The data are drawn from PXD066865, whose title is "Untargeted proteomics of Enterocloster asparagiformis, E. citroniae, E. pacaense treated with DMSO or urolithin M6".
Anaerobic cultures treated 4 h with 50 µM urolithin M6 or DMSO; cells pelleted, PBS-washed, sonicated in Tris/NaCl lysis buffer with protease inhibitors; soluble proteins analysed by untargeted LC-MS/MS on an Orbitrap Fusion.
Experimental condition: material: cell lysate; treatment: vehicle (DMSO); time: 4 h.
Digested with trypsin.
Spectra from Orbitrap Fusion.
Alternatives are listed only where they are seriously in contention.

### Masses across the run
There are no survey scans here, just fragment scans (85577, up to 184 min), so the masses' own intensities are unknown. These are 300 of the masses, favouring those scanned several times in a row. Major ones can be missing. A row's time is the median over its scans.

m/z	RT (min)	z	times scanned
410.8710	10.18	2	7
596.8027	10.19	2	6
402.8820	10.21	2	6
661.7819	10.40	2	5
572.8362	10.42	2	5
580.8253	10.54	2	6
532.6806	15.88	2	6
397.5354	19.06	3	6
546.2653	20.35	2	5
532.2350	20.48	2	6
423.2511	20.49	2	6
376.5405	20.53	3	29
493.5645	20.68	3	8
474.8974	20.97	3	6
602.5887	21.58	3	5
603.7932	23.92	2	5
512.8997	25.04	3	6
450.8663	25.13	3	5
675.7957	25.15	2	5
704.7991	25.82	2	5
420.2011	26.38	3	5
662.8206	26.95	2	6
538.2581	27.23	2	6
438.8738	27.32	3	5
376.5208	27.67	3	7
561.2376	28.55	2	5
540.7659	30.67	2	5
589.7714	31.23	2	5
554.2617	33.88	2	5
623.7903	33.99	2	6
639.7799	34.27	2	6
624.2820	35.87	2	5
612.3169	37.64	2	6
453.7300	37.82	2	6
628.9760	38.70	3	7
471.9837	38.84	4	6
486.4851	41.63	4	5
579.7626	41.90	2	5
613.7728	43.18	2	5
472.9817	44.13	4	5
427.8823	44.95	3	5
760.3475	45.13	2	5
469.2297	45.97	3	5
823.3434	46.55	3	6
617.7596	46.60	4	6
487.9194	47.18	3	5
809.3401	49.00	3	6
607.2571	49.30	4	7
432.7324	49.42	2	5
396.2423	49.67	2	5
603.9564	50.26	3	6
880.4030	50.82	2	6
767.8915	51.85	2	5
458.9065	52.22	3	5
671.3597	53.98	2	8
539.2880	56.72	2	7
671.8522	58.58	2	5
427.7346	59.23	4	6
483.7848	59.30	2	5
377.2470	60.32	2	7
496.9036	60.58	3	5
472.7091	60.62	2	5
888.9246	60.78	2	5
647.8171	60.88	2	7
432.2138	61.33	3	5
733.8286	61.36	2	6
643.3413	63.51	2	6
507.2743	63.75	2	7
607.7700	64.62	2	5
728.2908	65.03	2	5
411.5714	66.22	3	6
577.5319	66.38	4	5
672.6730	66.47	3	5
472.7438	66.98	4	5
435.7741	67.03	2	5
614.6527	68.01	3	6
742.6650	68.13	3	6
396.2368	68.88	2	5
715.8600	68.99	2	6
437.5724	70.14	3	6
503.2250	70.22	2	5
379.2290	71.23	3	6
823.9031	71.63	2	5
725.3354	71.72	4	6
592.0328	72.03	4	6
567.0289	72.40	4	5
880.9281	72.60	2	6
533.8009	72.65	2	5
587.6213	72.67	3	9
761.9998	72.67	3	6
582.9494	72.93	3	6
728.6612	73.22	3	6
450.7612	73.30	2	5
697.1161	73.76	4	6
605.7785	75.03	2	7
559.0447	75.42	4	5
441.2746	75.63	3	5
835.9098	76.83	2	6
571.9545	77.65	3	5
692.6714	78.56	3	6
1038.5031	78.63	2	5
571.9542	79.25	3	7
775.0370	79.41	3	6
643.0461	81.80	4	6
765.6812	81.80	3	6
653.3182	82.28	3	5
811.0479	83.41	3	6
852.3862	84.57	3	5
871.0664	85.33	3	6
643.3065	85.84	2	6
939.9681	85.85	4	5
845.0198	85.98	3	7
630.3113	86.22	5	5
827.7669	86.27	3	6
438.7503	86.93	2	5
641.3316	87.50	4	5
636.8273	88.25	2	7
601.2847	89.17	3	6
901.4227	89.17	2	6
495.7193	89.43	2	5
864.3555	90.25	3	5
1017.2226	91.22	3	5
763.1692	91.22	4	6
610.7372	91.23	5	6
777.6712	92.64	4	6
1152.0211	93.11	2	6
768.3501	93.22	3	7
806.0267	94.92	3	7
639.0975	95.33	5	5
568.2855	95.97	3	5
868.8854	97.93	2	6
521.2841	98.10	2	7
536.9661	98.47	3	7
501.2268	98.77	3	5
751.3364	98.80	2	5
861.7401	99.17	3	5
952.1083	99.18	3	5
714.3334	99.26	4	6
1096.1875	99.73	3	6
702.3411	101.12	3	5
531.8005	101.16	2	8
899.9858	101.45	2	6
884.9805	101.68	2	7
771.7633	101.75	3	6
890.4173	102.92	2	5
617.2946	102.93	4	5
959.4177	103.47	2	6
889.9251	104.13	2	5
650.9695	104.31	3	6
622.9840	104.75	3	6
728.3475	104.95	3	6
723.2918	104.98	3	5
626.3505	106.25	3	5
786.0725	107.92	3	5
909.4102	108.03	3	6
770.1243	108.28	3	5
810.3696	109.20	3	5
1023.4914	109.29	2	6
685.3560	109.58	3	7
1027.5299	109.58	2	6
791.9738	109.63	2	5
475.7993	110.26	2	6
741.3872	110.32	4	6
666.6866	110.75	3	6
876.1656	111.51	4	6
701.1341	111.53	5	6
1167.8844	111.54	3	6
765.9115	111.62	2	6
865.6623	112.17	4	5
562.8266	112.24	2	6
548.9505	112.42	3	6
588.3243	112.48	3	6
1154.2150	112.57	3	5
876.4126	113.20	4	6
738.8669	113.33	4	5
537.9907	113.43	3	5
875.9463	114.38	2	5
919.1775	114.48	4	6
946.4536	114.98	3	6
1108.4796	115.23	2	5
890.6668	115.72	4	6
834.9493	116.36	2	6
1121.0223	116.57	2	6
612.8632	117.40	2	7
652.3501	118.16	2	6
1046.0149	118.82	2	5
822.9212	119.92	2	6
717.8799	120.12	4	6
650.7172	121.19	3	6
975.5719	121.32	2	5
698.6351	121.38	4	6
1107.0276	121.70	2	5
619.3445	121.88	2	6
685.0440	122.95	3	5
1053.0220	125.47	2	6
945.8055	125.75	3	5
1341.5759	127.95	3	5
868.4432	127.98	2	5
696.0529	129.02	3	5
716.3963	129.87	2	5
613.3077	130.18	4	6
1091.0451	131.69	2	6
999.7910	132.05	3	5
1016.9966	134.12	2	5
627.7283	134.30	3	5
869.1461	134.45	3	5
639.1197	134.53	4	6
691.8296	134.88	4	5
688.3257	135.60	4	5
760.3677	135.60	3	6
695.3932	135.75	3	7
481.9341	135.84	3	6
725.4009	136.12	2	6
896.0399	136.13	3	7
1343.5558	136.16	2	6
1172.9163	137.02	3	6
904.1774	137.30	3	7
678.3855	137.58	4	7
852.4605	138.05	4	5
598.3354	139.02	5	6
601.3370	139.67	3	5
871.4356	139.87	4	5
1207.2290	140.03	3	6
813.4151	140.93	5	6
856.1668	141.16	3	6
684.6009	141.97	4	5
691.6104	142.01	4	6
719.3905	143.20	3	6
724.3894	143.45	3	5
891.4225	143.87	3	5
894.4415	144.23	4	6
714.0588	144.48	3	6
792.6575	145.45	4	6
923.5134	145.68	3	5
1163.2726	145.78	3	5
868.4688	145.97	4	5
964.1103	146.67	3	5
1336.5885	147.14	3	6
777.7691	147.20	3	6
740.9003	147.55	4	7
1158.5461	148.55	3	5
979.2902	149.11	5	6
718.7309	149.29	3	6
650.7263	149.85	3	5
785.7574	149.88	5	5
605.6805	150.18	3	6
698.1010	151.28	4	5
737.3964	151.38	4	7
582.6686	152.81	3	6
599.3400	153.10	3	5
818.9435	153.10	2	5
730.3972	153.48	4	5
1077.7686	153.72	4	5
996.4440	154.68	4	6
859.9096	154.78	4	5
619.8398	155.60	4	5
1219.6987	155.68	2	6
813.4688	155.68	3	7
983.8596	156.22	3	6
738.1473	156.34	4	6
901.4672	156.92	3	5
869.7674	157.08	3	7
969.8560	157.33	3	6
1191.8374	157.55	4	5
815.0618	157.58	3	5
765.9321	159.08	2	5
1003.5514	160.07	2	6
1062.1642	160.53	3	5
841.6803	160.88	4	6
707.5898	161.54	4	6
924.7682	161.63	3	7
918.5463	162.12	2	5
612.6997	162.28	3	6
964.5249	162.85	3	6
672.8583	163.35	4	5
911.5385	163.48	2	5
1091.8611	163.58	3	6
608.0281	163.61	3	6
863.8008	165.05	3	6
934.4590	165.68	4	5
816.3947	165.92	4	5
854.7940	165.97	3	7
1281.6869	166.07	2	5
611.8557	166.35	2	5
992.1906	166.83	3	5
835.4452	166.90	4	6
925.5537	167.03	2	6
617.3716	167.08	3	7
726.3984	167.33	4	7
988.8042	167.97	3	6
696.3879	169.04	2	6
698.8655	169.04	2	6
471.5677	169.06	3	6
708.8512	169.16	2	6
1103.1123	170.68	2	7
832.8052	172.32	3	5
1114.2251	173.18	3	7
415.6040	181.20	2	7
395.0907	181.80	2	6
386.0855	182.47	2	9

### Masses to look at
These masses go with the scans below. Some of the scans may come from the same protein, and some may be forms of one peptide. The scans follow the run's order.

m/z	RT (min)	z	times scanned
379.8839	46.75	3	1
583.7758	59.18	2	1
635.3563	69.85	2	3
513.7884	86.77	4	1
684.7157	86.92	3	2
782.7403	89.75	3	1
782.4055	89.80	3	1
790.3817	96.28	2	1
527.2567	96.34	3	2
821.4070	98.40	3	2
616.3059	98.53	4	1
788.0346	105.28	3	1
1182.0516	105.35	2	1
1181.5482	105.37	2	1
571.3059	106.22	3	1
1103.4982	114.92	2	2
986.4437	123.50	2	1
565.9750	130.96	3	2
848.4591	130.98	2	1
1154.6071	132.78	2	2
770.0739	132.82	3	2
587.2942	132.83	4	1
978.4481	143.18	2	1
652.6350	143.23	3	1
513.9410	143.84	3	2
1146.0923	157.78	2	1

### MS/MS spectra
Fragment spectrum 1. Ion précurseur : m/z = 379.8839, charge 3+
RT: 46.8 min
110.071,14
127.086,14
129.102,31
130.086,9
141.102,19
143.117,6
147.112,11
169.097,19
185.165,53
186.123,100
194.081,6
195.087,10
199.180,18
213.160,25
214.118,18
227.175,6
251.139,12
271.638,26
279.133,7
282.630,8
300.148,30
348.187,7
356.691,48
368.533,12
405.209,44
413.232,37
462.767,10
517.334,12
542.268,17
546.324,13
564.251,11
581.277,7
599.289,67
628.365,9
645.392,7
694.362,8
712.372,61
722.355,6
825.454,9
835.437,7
Plausible peptides:
* NVVLLGHGGSGK, probability 99%
From: Putative translation elongation factor G (CLOSTASPAR_05682, C0D8T3, [Clostridium] asparagiforme)
Peaks accounted for: {"y1": 147.112, "y4": 348.187, "y5": 405.209, "y6": 542.268, "y6^2": 271.638, "y7": 599.289, "y7^2": 300.148, "y8": 712.372, "y8^2": 356.691, "y9": 825.454, "y9^2": 413.232, "y10^2": 462.767, "b2": 214.118, "y1-18": 129.102, "y1-17": 130.086, "y7-18": 581.277, "y8-18": 694.362, "a2": 186.123, "int. VL-28": 185.165, "int. GH": 195.087, "int. LL-28": 199.180, "int. VL": 213.160, "int. LL": 227.175, "H immonium": 110.071}

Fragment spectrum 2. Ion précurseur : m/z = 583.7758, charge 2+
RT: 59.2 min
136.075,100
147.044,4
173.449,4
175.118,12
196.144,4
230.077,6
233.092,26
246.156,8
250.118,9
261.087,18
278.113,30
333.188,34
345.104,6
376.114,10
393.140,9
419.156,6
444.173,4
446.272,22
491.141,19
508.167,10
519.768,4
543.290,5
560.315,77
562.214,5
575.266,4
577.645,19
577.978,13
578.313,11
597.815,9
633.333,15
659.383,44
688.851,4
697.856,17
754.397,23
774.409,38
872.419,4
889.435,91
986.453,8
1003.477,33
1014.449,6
Plausible peptides:
* YNDDVNLSAR, probability 99%
From: Putative translation elongation factor G (CLOSTASPAR_05682, C0D8T3, [Clostridium] asparagiforme)
Peaks accounted for: {"y1": 175.118, "y2": 246.156, "y3": 333.188, "y4": 446.272, "y5": 560.315, "y6": 659.383, "y7": 774.409, "y8": 889.435, "y9": 1003.477, "b2": 278.113, "b3": 393.140, "b4": 508.167, "y5-17": 543.290, "y9-17": 986.453, "b2-17": 261.087, "b3-17": 376.114, "b4-17": 491.141, "a2": 250.118, "prec-17^2": 575.266, "int. ND": 230.077, "int. NDD": 345.104, "int. NDDV": 444.173, "Y immonium": 136.075}

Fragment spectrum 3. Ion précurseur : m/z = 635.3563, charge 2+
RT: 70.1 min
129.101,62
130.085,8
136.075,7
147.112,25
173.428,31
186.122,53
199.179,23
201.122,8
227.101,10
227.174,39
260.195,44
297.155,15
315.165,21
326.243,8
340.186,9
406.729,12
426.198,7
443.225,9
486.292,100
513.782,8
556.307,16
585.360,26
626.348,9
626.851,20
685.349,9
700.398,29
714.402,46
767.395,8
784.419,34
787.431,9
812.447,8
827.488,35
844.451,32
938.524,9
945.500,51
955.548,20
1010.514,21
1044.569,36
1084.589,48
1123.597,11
Plausible peptides:
* GKEQIEVPELK, probability 99%
From: Putative translation elongation factor G (CLOSTASPAR_05682, C0D8T3, [Clostridium] asparagiforme)
Peaks accounted for: {"y1": 147.112, "y2": 260.195, "y4": 486.292, "y5": 585.360, "y6": 714.402, "y7": 827.488, "y8": 955.548, "y9": 1084.589, "b2": 186.122, "b3": 315.165, "b4": 443.225, "b5": 556.307, "b6": 685.349, "b7": 784.419, "b9": 1010.514, "b10": 1123.597, "y1-18": 129.101, "y1-17": 130.085, "y8-17": 938.524, "b3-18": 297.155, "b4-17": 426.198, "b7-17": 767.395, "prec-18^2": 626.348, "int. PE": 227.101, "int. PEL": 340.186}

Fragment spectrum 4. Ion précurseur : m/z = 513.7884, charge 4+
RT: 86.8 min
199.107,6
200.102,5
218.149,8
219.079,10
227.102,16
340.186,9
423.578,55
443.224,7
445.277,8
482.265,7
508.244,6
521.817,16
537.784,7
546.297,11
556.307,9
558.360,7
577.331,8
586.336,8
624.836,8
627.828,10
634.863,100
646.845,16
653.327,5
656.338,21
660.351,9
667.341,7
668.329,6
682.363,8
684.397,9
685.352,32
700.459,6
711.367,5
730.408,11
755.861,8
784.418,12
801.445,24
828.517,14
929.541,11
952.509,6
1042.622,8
Against scan 3, the neutral mass is about 782.43 Da heavier. The peaks in common include that scan's b4, b5, b6 and b7. Shifted by that mass: scan 3's y1 to 929.541 (y10 here), y2 to 1042.622 (y11 here).
Plausible peptides:
* GKEQIEVPELKAGDIGAVAK, probability 99%
From: Putative translation elongation factor G (CLOSTASPAR_05682, C0D8T3, [Clostridium] asparagiforme)
Peaks accounted for: {"y2": 218.149, "y5": 445.277, "y6": 558.360, "y8": 730.408, "y9": 801.445, "y10": 929.541, "y11": 1042.622, "y11^2": 521.817, "y12^2": 586.336, "y13^2": 634.863, "y13^3": 423.578, "y14^2": 684.397, "b4": 443.224, "b5": 556.307, "b6": 685.352, "b7": 784.418, "y12-18^2": 577.331, "b6-18": 667.341, "b6-17": 668.329, "int. PE-28": 199.107, "int. PE": 227.102, "int. PEL": 340.186}

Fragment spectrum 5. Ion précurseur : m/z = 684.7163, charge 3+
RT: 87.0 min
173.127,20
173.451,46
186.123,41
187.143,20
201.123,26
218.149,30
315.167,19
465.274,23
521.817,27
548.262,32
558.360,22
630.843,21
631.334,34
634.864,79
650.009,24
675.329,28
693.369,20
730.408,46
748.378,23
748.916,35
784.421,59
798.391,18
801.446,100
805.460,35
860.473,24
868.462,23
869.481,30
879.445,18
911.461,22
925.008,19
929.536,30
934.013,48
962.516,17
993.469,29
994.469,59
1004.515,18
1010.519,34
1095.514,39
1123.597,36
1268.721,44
The same neutral mass as scan 4, in a different charge state and at about the same time. The peaks in common include that scan's b7, y2, y6, y8, y9, y10, y11^2 and y13^2.
Plausible peptides:
* GKEQIEVPELKAGDIGAVAK, probability 99%
From: Putative translation elongation factor G (CLOSTASPAR_05682, C0D8T3, [Clostridium] asparagiforme)
Peaks accounted for: {"y2": 218.149, "y6": 558.360, "y8": 730.408, "y9": 801.446, "y10": 929.536, "y10^2": 465.274, "y11^2": 521.817, "y13": 1268.721, "y13^2": 634.864, "y15^2": 748.916, "y16^2": 805.460, "y17^2": 869.481, "y18^2": 934.013, "b2": 186.123, "b3": 315.167, "b7": 784.421, "b9": 1010.519, "b10": 1123.597, "b17^2": 868.462, "y2-17": 201.123, "y18-18^2": 925.008}

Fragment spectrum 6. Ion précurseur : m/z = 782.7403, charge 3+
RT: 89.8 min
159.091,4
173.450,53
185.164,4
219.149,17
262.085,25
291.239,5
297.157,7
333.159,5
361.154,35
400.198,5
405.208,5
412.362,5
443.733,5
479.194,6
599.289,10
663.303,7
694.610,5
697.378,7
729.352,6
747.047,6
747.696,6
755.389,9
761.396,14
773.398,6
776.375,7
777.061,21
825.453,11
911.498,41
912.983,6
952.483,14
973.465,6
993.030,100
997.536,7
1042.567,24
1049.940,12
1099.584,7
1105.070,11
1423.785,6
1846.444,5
Plausible peptides:
* M[Oxidation]NVYGTEQIRNVVLLGHGGSGK via the M+1 peak, probability 90%
From: Putative translation elongation factor G (CLOSTASPAR_05682, C0D8T3, [Clostridium] asparagiforme)
Peaks accounted for: {"y5": 405.208, "y7": 599.289, "y9": 825.453, "y18^2": 911.498, "y19^2": 993.030, "y20^2": 1042.567, "y21^2": 1099.584, "b2": 262.085, "b3": 361.154, "b3-64": 297.157, "a3": 333.159}

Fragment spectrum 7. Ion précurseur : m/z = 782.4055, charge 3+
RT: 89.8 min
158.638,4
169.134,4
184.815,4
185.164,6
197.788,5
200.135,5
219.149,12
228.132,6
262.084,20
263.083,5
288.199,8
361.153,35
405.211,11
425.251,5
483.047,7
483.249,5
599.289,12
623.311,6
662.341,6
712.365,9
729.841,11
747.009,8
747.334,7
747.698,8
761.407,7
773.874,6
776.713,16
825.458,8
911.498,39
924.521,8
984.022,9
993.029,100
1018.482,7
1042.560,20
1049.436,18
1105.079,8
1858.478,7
Relative to scan 1, the neutral mass is about 1207.56 Da heavier. Recurring here: scan 1's y5, y7, y8 and y9.
Plausible peptides:
* M[Oxidation]NVYGTEQIRNVVLLGHGGSGK, probability 90%
From: Putative translation elongation factor G (CLOSTASPAR_05682, C0D8T3, [Clostridium] asparagiforme)
Peaks accounted for: {"y5": 405.211, "y7": 599.289, "y8": 712.365, "y9": 825.458, "y10": 924.521, "y18^2": 911.498, "y19^2": 993.029, "y20^2": 1042.560, "b2": 262.084, "b3": 361.153, "y19-18^2": 984.022, "b7-64": 747.334}

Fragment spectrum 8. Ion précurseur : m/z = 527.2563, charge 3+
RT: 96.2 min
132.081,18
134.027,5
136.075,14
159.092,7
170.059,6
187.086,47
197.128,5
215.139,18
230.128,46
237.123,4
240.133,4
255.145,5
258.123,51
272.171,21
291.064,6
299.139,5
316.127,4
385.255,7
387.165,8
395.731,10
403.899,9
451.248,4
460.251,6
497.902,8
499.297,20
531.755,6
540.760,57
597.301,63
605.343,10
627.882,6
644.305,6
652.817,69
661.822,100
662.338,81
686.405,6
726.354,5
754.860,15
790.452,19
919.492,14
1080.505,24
Plausible peptides:
* AWEIC[+58.0055]EKYNLPR, probability 90%
From: Putative translation elongation factor G (CLOSTASPAR_05682, C0D8T3, [Clostridium] asparagiforme)
Peaks accounted for: {"y2": 272.171, "y3": 385.255, "y4": 499.297, "y6": 790.452, "y6^2": 395.731, "y7": 919.492, "y7^2": 460.251, "y8": 1080.505, "y8^2": 540.760, "y9^2": 597.301, "y10^2": 661.822, "y11^2": 754.860, "b2": 258.123, "b3": 387.165, "y2-17": 255.145, "y7-18^2": 451.248, "y8-18^2": 531.755, "y10-18^2": 652.817, "a2": 230.128, "int. C[+58.0055]E": 291.064, "int. WE": 316.127, "Y immonium": 136.075, "W immonium": 159.092}

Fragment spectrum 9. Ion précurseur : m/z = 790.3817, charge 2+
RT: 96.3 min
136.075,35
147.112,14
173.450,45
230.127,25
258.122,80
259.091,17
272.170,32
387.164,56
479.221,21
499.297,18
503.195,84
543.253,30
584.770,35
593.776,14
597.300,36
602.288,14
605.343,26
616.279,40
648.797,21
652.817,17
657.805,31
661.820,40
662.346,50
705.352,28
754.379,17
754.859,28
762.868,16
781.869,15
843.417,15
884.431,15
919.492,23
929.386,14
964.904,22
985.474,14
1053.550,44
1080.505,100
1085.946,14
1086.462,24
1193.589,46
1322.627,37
Same neutral mass as scan 8, in a different charge state and at about the same time. Shared peaks include that scan's b3, y2, y4, y7, y8, y9^2, y10^2 and y11^2.
Plausible peptides:
* AWEIC[+58.0055]EKYNLPR, probability 90%
From: Putative translation elongation factor G (CLOSTASPAR_05682, C0D8T3, [Clostridium] asparagiforme)
Peaks accounted for: {"y2": 272.170, "y4": 499.297, "y7": 919.492, "y8": 1080.505, "y9": 1193.589, "y9^2": 597.300, "y10": 1322.627, "y10^2": 661.820, "y11^2": 754.859, "b2": 258.122, "b3": 387.164, "y10-18^2": 652.817, "a2": 230.127, "prec-17^2": 781.869, "Y immonium": 136.075}

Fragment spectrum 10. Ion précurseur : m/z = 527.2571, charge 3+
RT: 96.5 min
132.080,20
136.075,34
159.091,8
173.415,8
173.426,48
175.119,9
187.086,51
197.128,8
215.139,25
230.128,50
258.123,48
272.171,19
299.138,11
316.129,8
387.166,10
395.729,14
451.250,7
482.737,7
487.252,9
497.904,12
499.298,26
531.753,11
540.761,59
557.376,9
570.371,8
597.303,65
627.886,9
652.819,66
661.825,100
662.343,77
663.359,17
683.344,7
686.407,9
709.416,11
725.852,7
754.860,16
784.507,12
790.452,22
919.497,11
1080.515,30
Same neutral mass as scan 9, in a different charge state and at about the same time. The peaks in common include scan 9's b3, y2, y4, y7, y8, y9^2, y10^2 and y11^2.
Plausible peptides:
* AWEIC[+58.0055]EKYNLPR, probability 90%
From: Putative translation elongation factor G (CLOSTASPAR_05682, C0D8T3, [Clostridium] asparagiforme)
Peaks accounted for: {"y1": 175.119, "y2": 272.171, "y4": 499.298, "y6": 790.452, "y6^2": 395.729, "y7": 919.497, "y8": 1080.515, "y8^2": 540.761, "y9^2": 597.303, "y10^2": 661.825, "y11^2": 754.860, "b2": 258.123, "b3": 387.166, "y7-18^2": 451.250, "y8-18^2": 531.753, "y10-18^2": 652.819, "a2": 230.128, "int. WE": 316.129, "Y immonium": 136.075, "W immonium": 159.091}

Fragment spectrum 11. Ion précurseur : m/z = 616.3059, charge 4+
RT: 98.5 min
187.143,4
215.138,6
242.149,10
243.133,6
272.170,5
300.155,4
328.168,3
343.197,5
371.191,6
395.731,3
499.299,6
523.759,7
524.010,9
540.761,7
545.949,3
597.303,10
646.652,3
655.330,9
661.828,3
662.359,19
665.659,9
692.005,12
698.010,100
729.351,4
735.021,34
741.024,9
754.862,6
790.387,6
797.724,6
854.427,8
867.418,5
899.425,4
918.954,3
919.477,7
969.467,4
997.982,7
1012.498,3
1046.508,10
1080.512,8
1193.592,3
Compared with scan 10, the neutral mass is about 882.45 Da heavier. Recurring here: scan 10's y2, y4, y6^2, y8, y8^2, y9^2, y10^2 and y11^2.
Plausible peptides:
* AGIEPGTEKAWEIC[+58.0055]EKYNLPR, probability 90%
From: Putative translation elongation factor G (CLOSTASPAR_05682, C0D8T3, [Clostridium] asparagiforme)
Peaks accounted for: {"y2": 272.170, "y4": 499.299, "y5": 662.359, "y6^2": 395.731, "y8": 1080.512, "y8^2": 540.761, "y9": 1193.592, "y9^2": 597.303, "y10^2": 661.828, "y11^2": 754.862, "y12^2": 790.387, "y13^2": 854.427, "y14^2": 918.954, "y15^2": 969.467, "y15^3": 646.652, "y16^2": 997.982, "y16^3": 665.659, "y17^2": 1046.508, "y17^3": 698.010, "y18^3": 741.024, "y20^3": 797.724, "b3": 242.149, "b4": 371.191, "a4": 343.197, "int. IE-28": 215.138, "int. IE": 243.133, "int. GIE": 300.155}

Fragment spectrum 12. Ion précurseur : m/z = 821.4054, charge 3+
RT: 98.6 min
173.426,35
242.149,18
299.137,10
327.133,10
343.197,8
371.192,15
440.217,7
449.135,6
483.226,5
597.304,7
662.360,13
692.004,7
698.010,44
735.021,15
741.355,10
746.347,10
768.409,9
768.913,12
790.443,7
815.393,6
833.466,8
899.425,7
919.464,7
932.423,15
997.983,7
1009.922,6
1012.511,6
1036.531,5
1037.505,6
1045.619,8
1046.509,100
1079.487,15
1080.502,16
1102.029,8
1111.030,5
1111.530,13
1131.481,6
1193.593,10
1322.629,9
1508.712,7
Same neutral mass as scan 11, in a different charge state and at about the same time. Recurring here: that scan's b3, b4, y5, y8, y9, y9^2, y16^2 and y17^2.
Plausible peptides:
* AGIEPGTEKAWEIC[+58.0055]EKYNLPR, probability 90%
From: Putative translation elongation factor G (CLOSTASPAR_05682, C0D8T3, [Clostridium] asparagiforme)
Peaks accounted for: {"y5": 662.360, "y8": 1080.502, "y9": 1193.593, "y9^2": 597.304, "y10": 1322.629, "y11": 1508.712, "y16^2": 997.983, "y17^2": 1046.509, "y18^2": 1111.030, "b3": 242.149, "b4": 371.192, "y11-17^2": 746.347, "y17-18^2": 1037.505, "y18-18^2": 1102.029, "a4": 343.197, "prec-18^3": 815.393, "y18^2 13C": 1111.530}

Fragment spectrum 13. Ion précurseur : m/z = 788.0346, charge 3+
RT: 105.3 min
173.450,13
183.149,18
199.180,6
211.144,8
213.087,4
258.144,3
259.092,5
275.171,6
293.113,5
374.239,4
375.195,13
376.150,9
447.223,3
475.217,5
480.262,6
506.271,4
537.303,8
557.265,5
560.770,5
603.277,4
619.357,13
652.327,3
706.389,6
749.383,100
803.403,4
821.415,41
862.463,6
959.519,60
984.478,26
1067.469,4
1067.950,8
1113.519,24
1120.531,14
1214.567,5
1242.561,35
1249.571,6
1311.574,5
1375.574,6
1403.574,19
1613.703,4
Plausible peptides:
* RFTTLSDYEEC[+58.0055]PIPDYVQK, probability 90%
From: Putative translation elongation factor G (CLOSTASPAR_05682, C0D8T3, [Clostridium] asparagiforme)
Peaks accounted for: {"y2": 275.171, "y3": 374.239, "y4": 537.303, "y5": 652.327, "y6": 749.383, "y6^2": 375.195, "y7": 862.463, "y8": 959.519, "y8^2": 480.262, "y9": 1120.531, "y9^2": 560.770, "y10": 1249.571, "b4": 506.271, "b5": 619.357, "b6": 706.389, "b7": 821.415, "b8": 984.478, "b9": 1113.519, "b9^2": 557.265, "b10": 1242.561, "b11": 1403.574, "b13": 1613.703, "y2-17": 258.144, "b7-18": 803.403, "a10": 1214.567, "a11": 1375.574, "int. PI-28": 183.149, "int. PI": 211.144, "int. PD": 213.087, "int. EE": 259.092, "int. YE": 293.113, "int. PDY": 376.150, "int. PDYV": 475.217, "int. PDYVQ": 603.277}

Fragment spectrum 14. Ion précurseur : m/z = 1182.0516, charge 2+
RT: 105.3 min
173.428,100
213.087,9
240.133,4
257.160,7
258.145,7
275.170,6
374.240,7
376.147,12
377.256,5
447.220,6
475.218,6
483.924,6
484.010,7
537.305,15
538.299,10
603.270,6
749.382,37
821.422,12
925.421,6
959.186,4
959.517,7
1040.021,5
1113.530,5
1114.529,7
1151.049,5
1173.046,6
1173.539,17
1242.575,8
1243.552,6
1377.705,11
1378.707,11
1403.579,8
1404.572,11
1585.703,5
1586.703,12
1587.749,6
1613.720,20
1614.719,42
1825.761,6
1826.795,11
Plausible peptides:
* RFTTLSDYEEC[+58.0055]PIPDYVQK via the M+1 peak, probability 90%
From: Putative translation elongation factor G (CLOSTASPAR_05682, C0D8T3, [Clostridium] asparagiforme)
Peaks accounted for: {"y2": 275.170, "y3": 374.240, "y4": 537.305, "y6": 749.382, "y8": 959.517, "b7": 821.422, "b9": 1113.530, "b10": 1242.575, "b11": 1403.579, "b13": 1613.720, "b15": 1825.761, "y2-18": 257.160, "y2-17": 258.145, "prec-17^2": 1173.046, "int. PDYV": 475.218, "b9 13C": 1114.529, "prec-17^2 13C": 1173.539, "b11 13C": 1404.572, "b13 13C": 1614.719}

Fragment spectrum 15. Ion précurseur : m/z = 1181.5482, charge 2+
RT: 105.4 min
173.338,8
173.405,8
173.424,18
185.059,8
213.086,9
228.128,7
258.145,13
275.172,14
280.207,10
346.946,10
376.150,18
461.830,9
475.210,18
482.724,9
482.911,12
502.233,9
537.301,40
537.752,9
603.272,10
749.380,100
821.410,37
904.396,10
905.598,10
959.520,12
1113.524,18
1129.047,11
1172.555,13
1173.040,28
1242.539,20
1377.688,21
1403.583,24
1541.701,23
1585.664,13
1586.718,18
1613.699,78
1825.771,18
Same neutral mass as scan 13, in a different charge state and at about the same time. The peaks in common include scan 13's b9, b10, b11, b13, y2, y4, y6 and y8.
Plausible peptides:
* RFTTLSDYEEC[+58.0055]PIPDYVQK, probability 90%
From: Putative translation elongation factor G (CLOSTASPAR_05682, C0D8T3, [Clostridium] asparagiforme)
Peaks accounted for: {"y2": 275.172, "y4": 537.301, "y6": 749.380, "y8": 959.520, "y12": 1541.701, "b7": 821.410, "b9": 1113.524, "b10": 1242.539, "b11": 1403.583, "b13": 1613.699, "b15": 1825.771, "y2-17": 258.145, "b15-18^2": 904.396, "prec-18^2": 1172.555, "prec-17^2": 1173.040, "int. PD": 213.086, "int. PDY": 376.150, "int. PDYVQ": 603.272}

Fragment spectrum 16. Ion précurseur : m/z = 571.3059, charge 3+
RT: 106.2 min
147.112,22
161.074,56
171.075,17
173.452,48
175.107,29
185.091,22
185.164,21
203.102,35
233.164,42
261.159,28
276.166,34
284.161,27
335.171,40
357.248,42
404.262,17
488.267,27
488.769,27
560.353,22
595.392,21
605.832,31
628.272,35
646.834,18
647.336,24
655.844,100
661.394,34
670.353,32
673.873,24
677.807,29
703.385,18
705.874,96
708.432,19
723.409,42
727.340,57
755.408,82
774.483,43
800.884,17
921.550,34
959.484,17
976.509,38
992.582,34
Plausible peptides:
* TTVAEAM[Oxidation]AFLTGVTKR, probability 99%
From: Putative translation elongation factor G (CLOSTASPAR_05682, C0D8T3, [Clostridium] asparagiforme)
Peaks accounted for: {"y3": 404.262, "y5": 560.353, "y6": 661.394, "y7": 774.483, "y8": 921.550, "y9": 992.582, "y11^2": 605.832, "y12^2": 670.353, "y13^2": 705.874, "y14^2": 755.408, "b2": 203.102, "y13-64^2": 673.873, "y14-64^2": 723.409, "b2-18": 185.091, "b3-18": 284.161, "a2": 175.107}

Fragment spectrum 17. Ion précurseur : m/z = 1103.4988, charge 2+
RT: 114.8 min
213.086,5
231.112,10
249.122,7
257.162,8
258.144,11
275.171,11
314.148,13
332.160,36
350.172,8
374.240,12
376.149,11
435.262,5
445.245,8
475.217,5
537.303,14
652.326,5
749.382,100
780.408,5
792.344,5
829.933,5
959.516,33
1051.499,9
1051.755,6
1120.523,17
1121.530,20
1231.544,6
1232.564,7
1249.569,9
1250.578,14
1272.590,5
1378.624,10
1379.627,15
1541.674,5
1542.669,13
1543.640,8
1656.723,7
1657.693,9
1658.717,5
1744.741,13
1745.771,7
Relative to scan 15, the neutral mass is about 156.10 Da lighter. Recurring here: scan 15's y2, y4, y6, y8 and y12.
Plausible peptides:
* FTTLSDYEEC[+58.0055]PIPDYVQK, probability 90%
From: Putative translation elongation factor G (CLOSTASPAR_05682, C0D8T3, [Clostridium] asparagiforme)
Peaks accounted for: {"y2": 275.171, "y3": 374.240, "y4": 537.303, "y5": 652.326, "y6": 749.382, "y8": 959.516, "y9": 1120.523, "y10": 1249.569, "y11": 1378.624, "y12": 1541.674, "y13": 1656.723, "b2": 249.122, "b3": 350.172, "y2-18": 257.162, "y2-17": 258.144, "y10-18": 1231.544, "y10-17": 1232.564, "b2-18": 231.112, "b3-18": 332.160, "b4-18": 445.245, "int. PD": 213.086, "int. PDY": 376.149, "int. PDYV": 475.217, "y9 13C": 1121.530, "y10 13C": 1250.578, "y11 13C": 1379.627}

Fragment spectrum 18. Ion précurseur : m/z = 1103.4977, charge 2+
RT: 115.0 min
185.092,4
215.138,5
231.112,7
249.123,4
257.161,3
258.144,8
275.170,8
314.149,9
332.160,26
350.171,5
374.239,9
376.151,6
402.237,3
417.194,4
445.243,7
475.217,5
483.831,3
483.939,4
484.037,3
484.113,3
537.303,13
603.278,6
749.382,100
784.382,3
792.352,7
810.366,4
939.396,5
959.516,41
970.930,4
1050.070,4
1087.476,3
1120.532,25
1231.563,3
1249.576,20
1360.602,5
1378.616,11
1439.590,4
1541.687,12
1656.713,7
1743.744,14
The same precursor as scan 17 and at about the same time. Shared peaks include scan 17's y4, y6, y8, y9, y10, y11, y12 and y13.
Plausible peptides:
* FTTLSDYEEC[+58.0055]PIPDYVQK, probability 90%
From: Putative translation elongation factor G (CLOSTASPAR_05682, C0D8T3, [Clostridium] asparagiforme)
Peaks accounted for: {"y2": 275.170, "y3": 374.239, "y4": 537.303, "y6": 749.382, "y8": 959.516, "y9": 1120.532, "y10": 1249.576, "y11": 1378.616, "y12": 1541.687, "y13": 1656.713, "y14": 1743.744, "b2": 249.123, "b3": 350.171, "y2-18": 257.161, "y2-17": 258.144, "y10-18": 1231.563, "y11-18": 1360.602, "y16-17^2": 970.930, "b2-18": 231.112, "b3-18": 332.160, "b4-18": 445.243, "b7-18": 810.366, "b12-18": 1439.590, "int. TL": 215.138, "int. PDY": 376.151, "int. PDYV": 475.217, "int. PDYVQ": 603.278}

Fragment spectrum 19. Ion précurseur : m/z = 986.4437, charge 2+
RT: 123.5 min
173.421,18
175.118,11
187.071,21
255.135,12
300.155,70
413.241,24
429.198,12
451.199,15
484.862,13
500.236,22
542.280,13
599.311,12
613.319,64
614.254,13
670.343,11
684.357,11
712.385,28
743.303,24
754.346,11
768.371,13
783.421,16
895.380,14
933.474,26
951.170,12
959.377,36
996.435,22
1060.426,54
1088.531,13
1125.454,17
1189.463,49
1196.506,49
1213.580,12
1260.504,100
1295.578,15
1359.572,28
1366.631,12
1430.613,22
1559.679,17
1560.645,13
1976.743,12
Plausible peptides:
* DALIEAVAETSEEYM[Oxidation]ER, probability 99%
From: Putative translation elongation factor G (CLOSTASPAR_05682, C0D8T3, [Clostridium] asparagiforme)
Peaks accounted for: {"y1": 175.118, "y3": 451.199, "y4": 614.254, "y5": 743.303, "y7": 959.377, "y8": 1060.426, "y9": 1189.463, "y10": 1260.504, "y11": 1359.572, "y12": 1430.613, "y13": 1559.679, "b2": 187.071, "b3": 300.155, "b4": 413.241, "b5": 542.280, "b6": 613.319, "b7": 712.385, "b8": 783.421, "y7-64": 895.380, "y10-64": 1196.506, "y11-64": 1295.578}

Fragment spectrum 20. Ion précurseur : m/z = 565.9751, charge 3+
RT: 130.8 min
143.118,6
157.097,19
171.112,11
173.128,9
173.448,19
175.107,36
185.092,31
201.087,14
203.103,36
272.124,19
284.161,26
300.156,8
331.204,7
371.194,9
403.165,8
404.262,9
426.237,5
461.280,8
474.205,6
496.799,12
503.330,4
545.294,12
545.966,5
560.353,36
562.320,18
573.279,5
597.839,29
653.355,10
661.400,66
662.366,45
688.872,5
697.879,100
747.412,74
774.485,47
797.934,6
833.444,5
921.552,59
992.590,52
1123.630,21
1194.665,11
Compared with scan 16, the neutral mass is about 15.99 Da lighter. Shared peaks include that scan's b2, y3, y5, y6, y7, y8 and y9. Moved by the same mass, divided by the ion's charge: that scan's y11^2 to 597.839, y13^2 to 697.879, y14^2 to 747.412.
Plausible peptides:
* TTVAEAMAFLTGVTKR, probability 99%
From: Putative translation elongation factor G (CLOSTASPAR_05682, C0D8T3, [Clostridium] asparagiforme)
Peaks accounted for: {"y3": 404.262, "y4": 503.330, "y5": 560.353, "y6": 661.400, "y6^2": 331.204, "y7": 774.485, "y8": 921.552, "y8^2": 461.280, "y9": 992.590, "y9^2": 496.799, "y10": 1123.630, "y10^2": 562.320, "y11": 1194.665, "y11^2": 597.839, "y13^2": 697.879, "y14^2": 747.412, "y15^2": 797.934, "b2": 203.103, "y12-18^2": 653.355, "y13-18^2": 688.872, "b2-18": 185.092, "b3-18": 284.161, "a2": 175.107, "int. VA-28": 143.118, "int. GV": 157.097, "int. VA": 171.112, "int. AE": 201.087, "int. AEA": 272.124, "int. VAE": 300.156, "int. VAEA": 371.194, "int. AEAM": 403.165}

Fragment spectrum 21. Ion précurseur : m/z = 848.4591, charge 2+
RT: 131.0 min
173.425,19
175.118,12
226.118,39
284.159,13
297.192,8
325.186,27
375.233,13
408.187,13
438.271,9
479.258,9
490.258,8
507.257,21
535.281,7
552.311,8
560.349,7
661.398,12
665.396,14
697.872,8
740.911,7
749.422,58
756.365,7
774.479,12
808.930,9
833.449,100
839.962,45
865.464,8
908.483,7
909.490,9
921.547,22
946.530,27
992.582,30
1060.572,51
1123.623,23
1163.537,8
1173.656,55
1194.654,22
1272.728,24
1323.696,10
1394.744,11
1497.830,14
The same neutral mass as scan 20, at another charge and at about the same time. Recurring here: that scan's y5, y6, y7, y8, y9, y10, y11 and y13^2.
Plausible peptides:
* TTVAEAMAFLTGVTKR, probability 99%
From: Putative translation elongation factor G (CLOSTASPAR_05682, C0D8T3, [Clostridium] asparagiforme)
Peaks accounted for: {"y1": 175.118, "y5": 560.349, "y6": 661.398, "y7": 774.479, "y8": 921.547, "y9": 992.582, "y10": 1123.623, "y11": 1194.654, "y12": 1323.696, "y13": 1394.744, "y13^2": 697.872, "b3-18": 284.159}
Probably mixed in: QAPQVLNLPFVDSIR, 2+, precursor 848.97. Ions: y3 375.233, y4 490.258, y7 833.449, y8 946.530, y9 1060.572, y10 1173.656, y11 1272.728, y13 1497.830

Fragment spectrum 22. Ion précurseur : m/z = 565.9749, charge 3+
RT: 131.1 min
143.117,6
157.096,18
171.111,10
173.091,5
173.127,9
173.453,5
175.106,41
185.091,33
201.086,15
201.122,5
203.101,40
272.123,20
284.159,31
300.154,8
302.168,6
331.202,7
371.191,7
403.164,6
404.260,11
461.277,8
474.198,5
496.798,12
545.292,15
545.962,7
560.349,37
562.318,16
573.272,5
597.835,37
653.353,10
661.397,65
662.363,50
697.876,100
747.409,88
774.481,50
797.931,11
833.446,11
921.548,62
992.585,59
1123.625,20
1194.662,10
The same precursor as scan 20 and at about the same time. The peaks in common include that scan's y9^2, y10, y10^2, y11, y11^2, y13^2, y14^2 and y15^2.
Plausible peptides:
* TTVAEAMAFLTGVTKR, probability 99%
From: Putative translation elongation factor G (CLOSTASPAR_05682, C0D8T3, [Clostridium] asparagiforme)
Peaks accounted for: {"y3": 404.260, "y5": 560.349, "y6": 661.397, "y6^2": 331.202, "y7": 774.481, "y8": 921.548, "y8^2": 461.277, "y9": 992.585, "y9^2": 496.798, "y10": 1123.625, "y10^2": 562.318, "y11": 1194.662, "y11^2": 597.835, "y13^2": 697.876, "y14^2": 747.409, "y15^2": 797.931, "b2": 203.101, "b3": 302.168, "y12-18^2": 653.353, "b2-18": 185.091, "b3-18": 284.159, "a2": 175.106, "int. VA-28": 143.117, "int. GV": 157.096, "int. VA": 171.111, "int. AE-28": 173.091, "int. TV-28": 173.127, "int. AE": 201.086, "int. TV": 201.122, "int. AEA": 272.123, "int. VAE": 300.154, "int. VAEA": 371.191, "int. AEAM": 403.164}

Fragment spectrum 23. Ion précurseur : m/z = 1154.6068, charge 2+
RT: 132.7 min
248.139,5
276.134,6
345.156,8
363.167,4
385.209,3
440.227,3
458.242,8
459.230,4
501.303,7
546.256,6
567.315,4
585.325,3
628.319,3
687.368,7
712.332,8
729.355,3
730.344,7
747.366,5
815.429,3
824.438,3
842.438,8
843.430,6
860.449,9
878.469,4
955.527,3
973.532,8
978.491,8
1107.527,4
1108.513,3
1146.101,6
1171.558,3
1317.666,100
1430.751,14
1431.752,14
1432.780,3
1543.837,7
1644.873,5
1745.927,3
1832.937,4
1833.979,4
Plausible peptides:
* QFSISTTLIPLEYQGESGPIK, probability 99%
From: Putative translation elongation factor G (CLOSTASPAR_05682, C0D8T3, [Clostridium] asparagiforme)
Peaks accounted for: {"y5": 501.303, "y7": 687.368, "y8": 815.429, "y9": 978.491, "y10": 1107.527, "y12": 1317.666, "y13": 1430.751, "y14": 1543.837, "y15": 1644.873, "y16": 1745.927, "y17": 1832.937, "y18^2": 973.532, "b2": 276.134, "b3": 363.167, "b8": 878.469, "b3-18": 345.156, "b4-18": 458.242, "b4-17": 459.230, "b5-17": 546.256, "b7-18": 747.366, "b8-18": 860.449, "a2": 248.139, "prec-17^2": 1146.101, "y13 13C": 1431.752}

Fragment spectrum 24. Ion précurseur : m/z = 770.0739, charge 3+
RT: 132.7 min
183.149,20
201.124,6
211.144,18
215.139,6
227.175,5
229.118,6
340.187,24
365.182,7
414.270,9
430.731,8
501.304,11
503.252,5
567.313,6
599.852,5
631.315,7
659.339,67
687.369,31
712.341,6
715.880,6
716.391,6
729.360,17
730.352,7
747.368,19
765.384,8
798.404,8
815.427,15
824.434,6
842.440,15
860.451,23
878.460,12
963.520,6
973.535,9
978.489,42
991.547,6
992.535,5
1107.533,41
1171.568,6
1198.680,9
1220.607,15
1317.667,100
Same neutral mass as scan 23, at another charge and at about the same time. Shared peaks include that scan's b8, y5, y7, y8, y9, y10, y12 and y18^2.
Plausible peptides:
* QFSISTTLIPLEYQGESGPIK, probability 99%
From: Putative translation elongation factor G (CLOSTASPAR_05682, C0D8T3, [Clostridium] asparagiforme)
Peaks accounted for: {"y4": 414.270, "y5": 501.304, "y7": 687.369, "y8": 815.427, "y9": 978.489, "y10": 1107.533, "y11": 1220.607, "y12": 1317.667, "y12^2": 659.339, "y13^2": 715.880, "y18^2": 973.535, "b7": 765.384, "b8": 878.460, "b9": 991.547, "y8-17": 798.404, "b7-18": 747.368, "b8-18": 860.451, "int. IP-28": 183.149, "int. SI": 201.124, "int. IP": 211.144, "int. TL": 215.139, "int. LI": 227.175, "int. PLE": 340.187, "int. PLEY": 503.252}

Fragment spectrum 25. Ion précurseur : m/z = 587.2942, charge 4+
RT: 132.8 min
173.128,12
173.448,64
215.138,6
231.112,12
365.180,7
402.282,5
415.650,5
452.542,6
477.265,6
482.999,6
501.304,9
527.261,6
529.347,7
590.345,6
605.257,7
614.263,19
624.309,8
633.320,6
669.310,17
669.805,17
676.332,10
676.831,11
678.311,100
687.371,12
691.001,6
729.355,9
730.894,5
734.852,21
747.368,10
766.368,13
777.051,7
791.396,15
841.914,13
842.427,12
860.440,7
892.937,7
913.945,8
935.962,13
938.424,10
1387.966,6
Plausible peptides:
* QFSISTTLIPLEYQGESGPIK and a calcium ion in place of two protons (+37.947 Da), position not fixed by the fragments, probability 40%
From: Putative translation elongation factor G (CLOSTASPAR_05682, C0D8T3, [Clostridium] asparagiforme), if the peptide is right
Peaks accounted for: {"y5": 501.304, "y7": 687.371, "y12^2": 678.311, "y13^2": 734.852, "y14^2": 791.396, "y15^2": 841.914, "y17^2": 935.962, "y12-18^2": 669.310, "y12-17^2": 669.805, "b7-18": 747.368, "int. TL": 215.138}

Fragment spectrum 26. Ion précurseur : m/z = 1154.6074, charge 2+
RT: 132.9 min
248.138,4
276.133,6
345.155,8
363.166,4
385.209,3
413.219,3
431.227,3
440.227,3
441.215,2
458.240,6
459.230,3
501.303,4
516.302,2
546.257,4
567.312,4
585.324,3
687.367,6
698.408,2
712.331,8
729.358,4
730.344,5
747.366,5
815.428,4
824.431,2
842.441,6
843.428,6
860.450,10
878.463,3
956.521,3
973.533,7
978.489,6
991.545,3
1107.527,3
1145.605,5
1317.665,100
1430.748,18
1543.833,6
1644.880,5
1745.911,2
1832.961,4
Same neutral mass as scan 24, at another charge and at about the same time. Shared peaks include scan 24's b9, y5, y7, y8, y9, y10, y12 and y18^2.
Plausible peptides:
* QFSISTTLIPLEYQGESGPIK, probability 99%
From: Putative translation elongation factor G (CLOSTASPAR_05682, C0D8T3, [Clostridium] asparagiforme)
Peaks accounted for: {"y5": 501.303, "y7": 687.367, "y8": 815.428, "y9": 978.489, "y10": 1107.527, "y12": 1317.665, "y13": 1430.748, "y14": 1543.833, "y15": 1644.880, "y17": 1832.961, "y18^2": 973.533, "b2": 276.133, "b3": 363.166, "b8": 878.463, "b9": 991.545, "b3-18": 345.155, "b4-18": 458.240, "b5-17": 546.257, "b7-18": 747.366, "b8-18": 860.450, "a2": 248.138, "prec-18^2": 1145.605}

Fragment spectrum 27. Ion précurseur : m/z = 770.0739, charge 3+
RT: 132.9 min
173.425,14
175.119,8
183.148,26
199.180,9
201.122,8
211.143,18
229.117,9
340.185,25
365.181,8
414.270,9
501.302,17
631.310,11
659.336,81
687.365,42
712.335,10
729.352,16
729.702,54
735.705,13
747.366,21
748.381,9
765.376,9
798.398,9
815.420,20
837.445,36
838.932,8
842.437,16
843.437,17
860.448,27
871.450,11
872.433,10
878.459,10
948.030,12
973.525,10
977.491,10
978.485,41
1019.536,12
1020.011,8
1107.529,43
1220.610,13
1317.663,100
The same precursor as scan 24 and at about the same time. Shared peaks include that scan's y7, y8, y9, y10, y11, y12, y12^2 and y18^2.
Plausible peptides:
* QFSISTTLIPLEYQGESGPIK, probability 99%
From: Putative translation elongation factor G (CLOSTASPAR_05682, C0D8T3, [Clostridium] asparagiforme)
Peaks accounted for: {"y4": 414.270, "y5": 501.302, "y7": 687.365, "y8": 815.420, "y9": 978.485, "y10": 1107.529, "y11": 1220.610, "y12": 1317.663, "y12^2": 659.336, "y18^2": 973.525, "b7": 765.376, "b8": 878.459, "y8-17": 798.398, "b7-18": 747.366, "b8-18": 860.448, "int. IP-28": 183.148, "int. SI": 201.122, "int. IP": 211.143, "int. PLE": 340.185, "int. PLEYQ": 631.310}

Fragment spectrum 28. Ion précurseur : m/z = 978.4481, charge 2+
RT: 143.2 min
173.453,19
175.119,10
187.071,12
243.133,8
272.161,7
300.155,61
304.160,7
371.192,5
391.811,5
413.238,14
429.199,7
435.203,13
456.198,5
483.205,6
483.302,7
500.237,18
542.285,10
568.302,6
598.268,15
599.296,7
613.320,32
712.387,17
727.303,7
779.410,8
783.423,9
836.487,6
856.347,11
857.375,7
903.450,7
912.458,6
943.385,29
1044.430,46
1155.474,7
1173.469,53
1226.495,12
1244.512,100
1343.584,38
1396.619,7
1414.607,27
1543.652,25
Compared with scan 19, this peptide measures about 15.99 Da lighter. Shared peaks include scan 19's b2, b3, b4, b5, b6, b7, b8 and y1. Shifted by that mass: scan 19's y3 to 435.203, y4 to 598.268, y5 to 727.303, y7 to 943.385, y8 to 1044.430.
Plausible peptides:
* DALIEAVAETSEEYMER, probability 99%
From: Putative translation elongation factor G (CLOSTASPAR_05682, C0D8T3, [Clostridium] asparagiforme)
Peaks accounted for: {"y1": 175.119, "y2": 304.160, "y3": 435.203, "y4": 598.268, "y5": 727.303, "y6": 856.347, "y7": 943.385, "y8": 1044.430, "y9": 1173.469, "y10": 1244.512, "y11": 1343.584, "y12": 1414.607, "y13": 1543.652, "b2": 187.071, "b3": 300.155, "b4": 413.238, "b5": 542.285, "b6": 613.320, "b7": 712.387, "b8": 783.423, "b9": 912.458, "y9-18": 1155.474, "y10-18": 1226.495, "y12-18": 1396.619, "a3": 272.161, "int. IE": 243.133, "int. EAVA": 371.192}

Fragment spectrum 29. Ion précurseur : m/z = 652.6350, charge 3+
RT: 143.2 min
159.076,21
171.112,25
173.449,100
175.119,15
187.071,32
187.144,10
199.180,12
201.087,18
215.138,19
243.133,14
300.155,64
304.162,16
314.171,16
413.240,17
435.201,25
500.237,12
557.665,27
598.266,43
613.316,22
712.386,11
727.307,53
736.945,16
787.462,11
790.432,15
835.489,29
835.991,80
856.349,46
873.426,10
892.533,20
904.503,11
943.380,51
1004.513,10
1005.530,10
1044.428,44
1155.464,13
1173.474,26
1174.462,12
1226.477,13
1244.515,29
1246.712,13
Same neutral mass as scan 28, in a different charge state and at about the same time. Recurring here: scan 28's y3, y4, y5, y6, y7, y8, y9 and y10.
Plausible peptides:
* DALIEAVAETSEEYMER, probability 99%
From: Putative translation elongation factor G (CLOSTASPAR_05682, C0D8T3, [Clostridium] asparagiforme)
Peaks accounted for: {"y1": 175.119, "y2": 304.162, "y3": 435.201, "y4": 598.266, "y5": 727.307, "y6": 856.349, "y7": 943.380, "y8": 1044.428, "y9": 1173.474, "y10": 1244.515, "b2": 187.071, "b3": 300.155, "b4": 413.240, "b6": 613.316, "b7": 712.386, "y9-18": 1155.464, "a2": 159.076, "int. AV": 171.112, "int. EA": 201.087, "int. IE-28": 215.138, "int. IE": 243.133, "int. IEA": 314.171}

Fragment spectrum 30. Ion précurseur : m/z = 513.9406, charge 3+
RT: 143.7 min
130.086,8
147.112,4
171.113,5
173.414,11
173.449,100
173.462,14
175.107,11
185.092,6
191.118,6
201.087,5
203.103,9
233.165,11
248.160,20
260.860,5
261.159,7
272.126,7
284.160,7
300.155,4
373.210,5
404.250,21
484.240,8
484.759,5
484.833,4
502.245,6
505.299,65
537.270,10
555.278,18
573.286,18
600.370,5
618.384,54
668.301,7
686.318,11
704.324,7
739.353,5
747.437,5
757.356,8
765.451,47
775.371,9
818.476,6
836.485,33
Relative to scan 22, the neutral mass is about 156.10 Da lighter. Recurring here: scan 22's b2. Shifted by that mass: scan 22's y3 to 248.160 (y2 here), y5 to 404.250 (y4 here), y6 to 505.299 (y5 here), y7 to 618.384 (y6 here), y8 to 765.451 (y7 here).
Plausible peptides:
* TTVAEAMAFLTGVTK, probability 99%
From: Putative translation elongation factor G (CLOSTASPAR_05682, C0D8T3, [Clostridium] asparagiforme)
Peaks accounted for: {"y1": 147.112, "y2": 248.160, "y4": 404.250, "y5": 505.299, "y6": 618.384, "y7": 765.451, "y8": 836.485, "b2": 203.103, "b4": 373.210, "b5": 502.245, "b6": 573.286, "b7": 704.324, "b8": 775.371, "y1-17": 130.086, "y6-18": 600.370, "y7-18": 747.437, "y8-18": 818.476, "b2-18": 185.092, "b3-18": 284.160, "b5-18": 484.240, "b6-18": 555.278, "b7-18": 686.318, "b8-18": 757.356, "a2": 175.107, "int. VA": 171.113, "int. AE": 201.087, "int. FL-28": 233.165, "int. FL": 261.159, "int. AEA": 272.126, "int. VAE": 300.155}

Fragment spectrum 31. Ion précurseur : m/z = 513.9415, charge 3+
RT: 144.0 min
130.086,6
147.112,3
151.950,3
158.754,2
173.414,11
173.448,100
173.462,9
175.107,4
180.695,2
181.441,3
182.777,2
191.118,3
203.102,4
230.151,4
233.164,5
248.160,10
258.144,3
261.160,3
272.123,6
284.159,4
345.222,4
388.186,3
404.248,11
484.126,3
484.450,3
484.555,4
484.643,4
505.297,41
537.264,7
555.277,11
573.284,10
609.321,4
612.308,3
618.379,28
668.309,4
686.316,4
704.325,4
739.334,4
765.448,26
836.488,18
Same precursor as scan 30 and at about the same time. Shared peaks include scan 30's b7, y1, y2, y4, y5, y6, y7 and y8.
Plausible peptides:
* TTVAEAMAFLTGVTK, probability 99%
From: Putative translation elongation factor G (CLOSTASPAR_05682, C0D8T3, [Clostridium] asparagiforme)
Peaks accounted for: {"y1": 147.112, "y2": 248.160, "y4": 404.248, "y5": 505.297, "y6": 618.379, "y7": 765.448, "y8": 836.488, "b2": 203.102, "b6": 573.284, "b7": 704.325, "y1-17": 130.086, "y2-18": 230.151, "b3-18": 284.159, "b6-18": 555.277, "b7-18": 686.316, "a2": 175.107, "int. FL-28": 233.164, "int. TGV": 258.144, "int. FL": 261.160, "int. AEA": 272.123}

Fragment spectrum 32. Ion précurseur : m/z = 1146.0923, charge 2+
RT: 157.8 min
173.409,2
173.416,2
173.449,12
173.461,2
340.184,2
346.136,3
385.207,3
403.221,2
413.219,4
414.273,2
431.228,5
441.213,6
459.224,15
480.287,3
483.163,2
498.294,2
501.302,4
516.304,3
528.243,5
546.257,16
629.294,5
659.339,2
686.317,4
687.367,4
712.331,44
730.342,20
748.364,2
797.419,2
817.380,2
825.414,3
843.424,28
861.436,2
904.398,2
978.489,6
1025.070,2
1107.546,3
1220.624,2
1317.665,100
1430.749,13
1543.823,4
Relative to scan 23, the neutral mass is about 17.03 Da lighter. The peaks in common include scan 23's y5, y7, y9, y10, y12, y13 and y14. Moved by the same mass: that scan's b3 to 346.136, b8 to 861.436.
Plausible peptides:
* [Gln->pyro-Glu]-QFSISTTLIPLEYQGESGPIK, probability 99%
From: Putative translation elongation factor G (CLOSTASPAR_05682, C0D8T3, [Clostridium] asparagiforme)
Peaks accounted for: {"y4": 414.273, "y5": 501.302, "y7": 687.367, "y9": 978.489, "y10": 1107.546, "y11": 1220.624, "y12": 1317.665, "y12^2": 659.339, "y13": 1430.749, "y14": 1543.823, "b3": 346.136, "b4": 459.224, "b5": 546.257, "b7": 748.364, "b8": 861.436, "y8-18": 797.419, "b4-18": 441.213, "b5-18": 528.243, "b6-18": 629.294, "b7-18": 730.342, "b8-18": 843.424, "a4": 431.228, "int. PLE": 340.184, "int. ISTT": 403.221}

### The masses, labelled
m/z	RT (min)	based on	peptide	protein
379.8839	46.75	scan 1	NVVLLGHGGSGK	Putative translation elongation factor G (C0D8T3)
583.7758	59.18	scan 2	YNDDVNLSAR	Putative translation elongation factor G (C0D8T3)
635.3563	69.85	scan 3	GKEQIEVPELK	Putative translation elongation factor G (C0D8T3)
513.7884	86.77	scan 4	GKEQIEVPELKAGDIGAVAK	Putative translation elongation factor G (C0D8T3)
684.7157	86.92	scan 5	GKEQIEVPELKAGDIGAVAK	Putative translation elongation factor G (C0D8T3)
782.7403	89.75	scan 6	M[Oxidation]NVYGTEQIRNVVLLGHGGSGK via the M+1 peak	Putative translation elongation factor G (C0D8T3)
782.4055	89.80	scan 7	M[Oxidation]NVYGTEQIRNVVLLGHGGSGK	Putative translation elongation factor G (C0D8T3)
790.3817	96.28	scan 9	AWEIC[+58.0055]EKYNLPR	Putative translation elongation factor G (C0D8T3)
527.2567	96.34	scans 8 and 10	AWEIC[+58.0055]EKYNLPR	Putative translation elongation factor G (C0D8T3)
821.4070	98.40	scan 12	AGIEPGTEKAWEIC[+58.0055]EKYNLPR	Putative translation elongation factor G (C0D8T3)
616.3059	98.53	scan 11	AGIEPGTEKAWEIC[+58.0055]EKYNLPR	Putative translation elongation factor G (C0D8T3)
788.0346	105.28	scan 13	RFTTLSDYEEC[+58.0055]PIPDYVQK	Putative translation elongation factor G (C0D8T3)
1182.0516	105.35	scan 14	RFTTLSDYEEC[+58.0055]PIPDYVQK via the M+1 peak	Putative translation elongation factor G (C0D8T3)
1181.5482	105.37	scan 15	RFTTLSDYEEC[+58.0055]PIPDYVQK	Putative translation elongation factor G (C0D8T3)
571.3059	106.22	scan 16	TTVAEAM[Oxidation]AFLTGVTKR	Putative translation elongation factor G (C0D8T3)
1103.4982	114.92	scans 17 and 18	FTTLSDYEEC[+58.0055]PIPDYVQK	Putative translation elongation factor G (C0D8T3)
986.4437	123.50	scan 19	DALIEAVAETSEEYM[Oxidation]ER	Putative translation elongation factor G (C0D8T3)
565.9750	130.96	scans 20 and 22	TTVAEAMAFLTGVTKR	Putative translation elongation factor G (C0D8T3)
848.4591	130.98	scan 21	TTVAEAMAFLTGVTKR	Putative translation elongation factor G (C0D8T3)
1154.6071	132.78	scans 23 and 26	QFSISTTLIPLEYQGESGPIK	Putative translation elongation factor G (C0D8T3)
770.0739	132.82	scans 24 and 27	QFSISTTLIPLEYQGESGPIK	Putative translation elongation factor G (C0D8T3)
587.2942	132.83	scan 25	QFSISTTLIPLEYQGESGPIK plus a calcium ion in place of two protons (+37.947 Da), site not determined (only a guess)	Putative translation elongation factor G (C0D8T3), if the peptide is right
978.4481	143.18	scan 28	DALIEAVAETSEEYMER	Putative translation elongation factor G (C0D8T3)
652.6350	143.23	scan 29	DALIEAVAETSEEYMER	Putative translation elongation factor G (C0D8T3)
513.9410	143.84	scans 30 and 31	TTVAEAMAFLTGVTK	Putative translation elongation factor G (C0D8T3)
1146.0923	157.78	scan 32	[Gln->pyro-Glu]-QFSISTTLIPLEYQGESGPIK	Putative translation elongation factor G (C0D8T3)

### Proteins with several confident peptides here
- Scans 1, 2, 3, 4, 5, 6, 7, 8, 9, 10, 11, 12, 13, 14, 15, 16, 17, 18, 19, 20, 21, 22, 23, 24, 26, 27, 28, 29, 30, 31 and 32: 13 peptides of Putative translation elongation factor G (CLOSTASPAR_05682, C0D8T3, [Clostridium] asparagiforme). These scans cover residues 1-38, 59-79, 113-133, 188-206, 213-229, 302-311 and 359-378 of its 698 residues. Scan 25 may belong here too.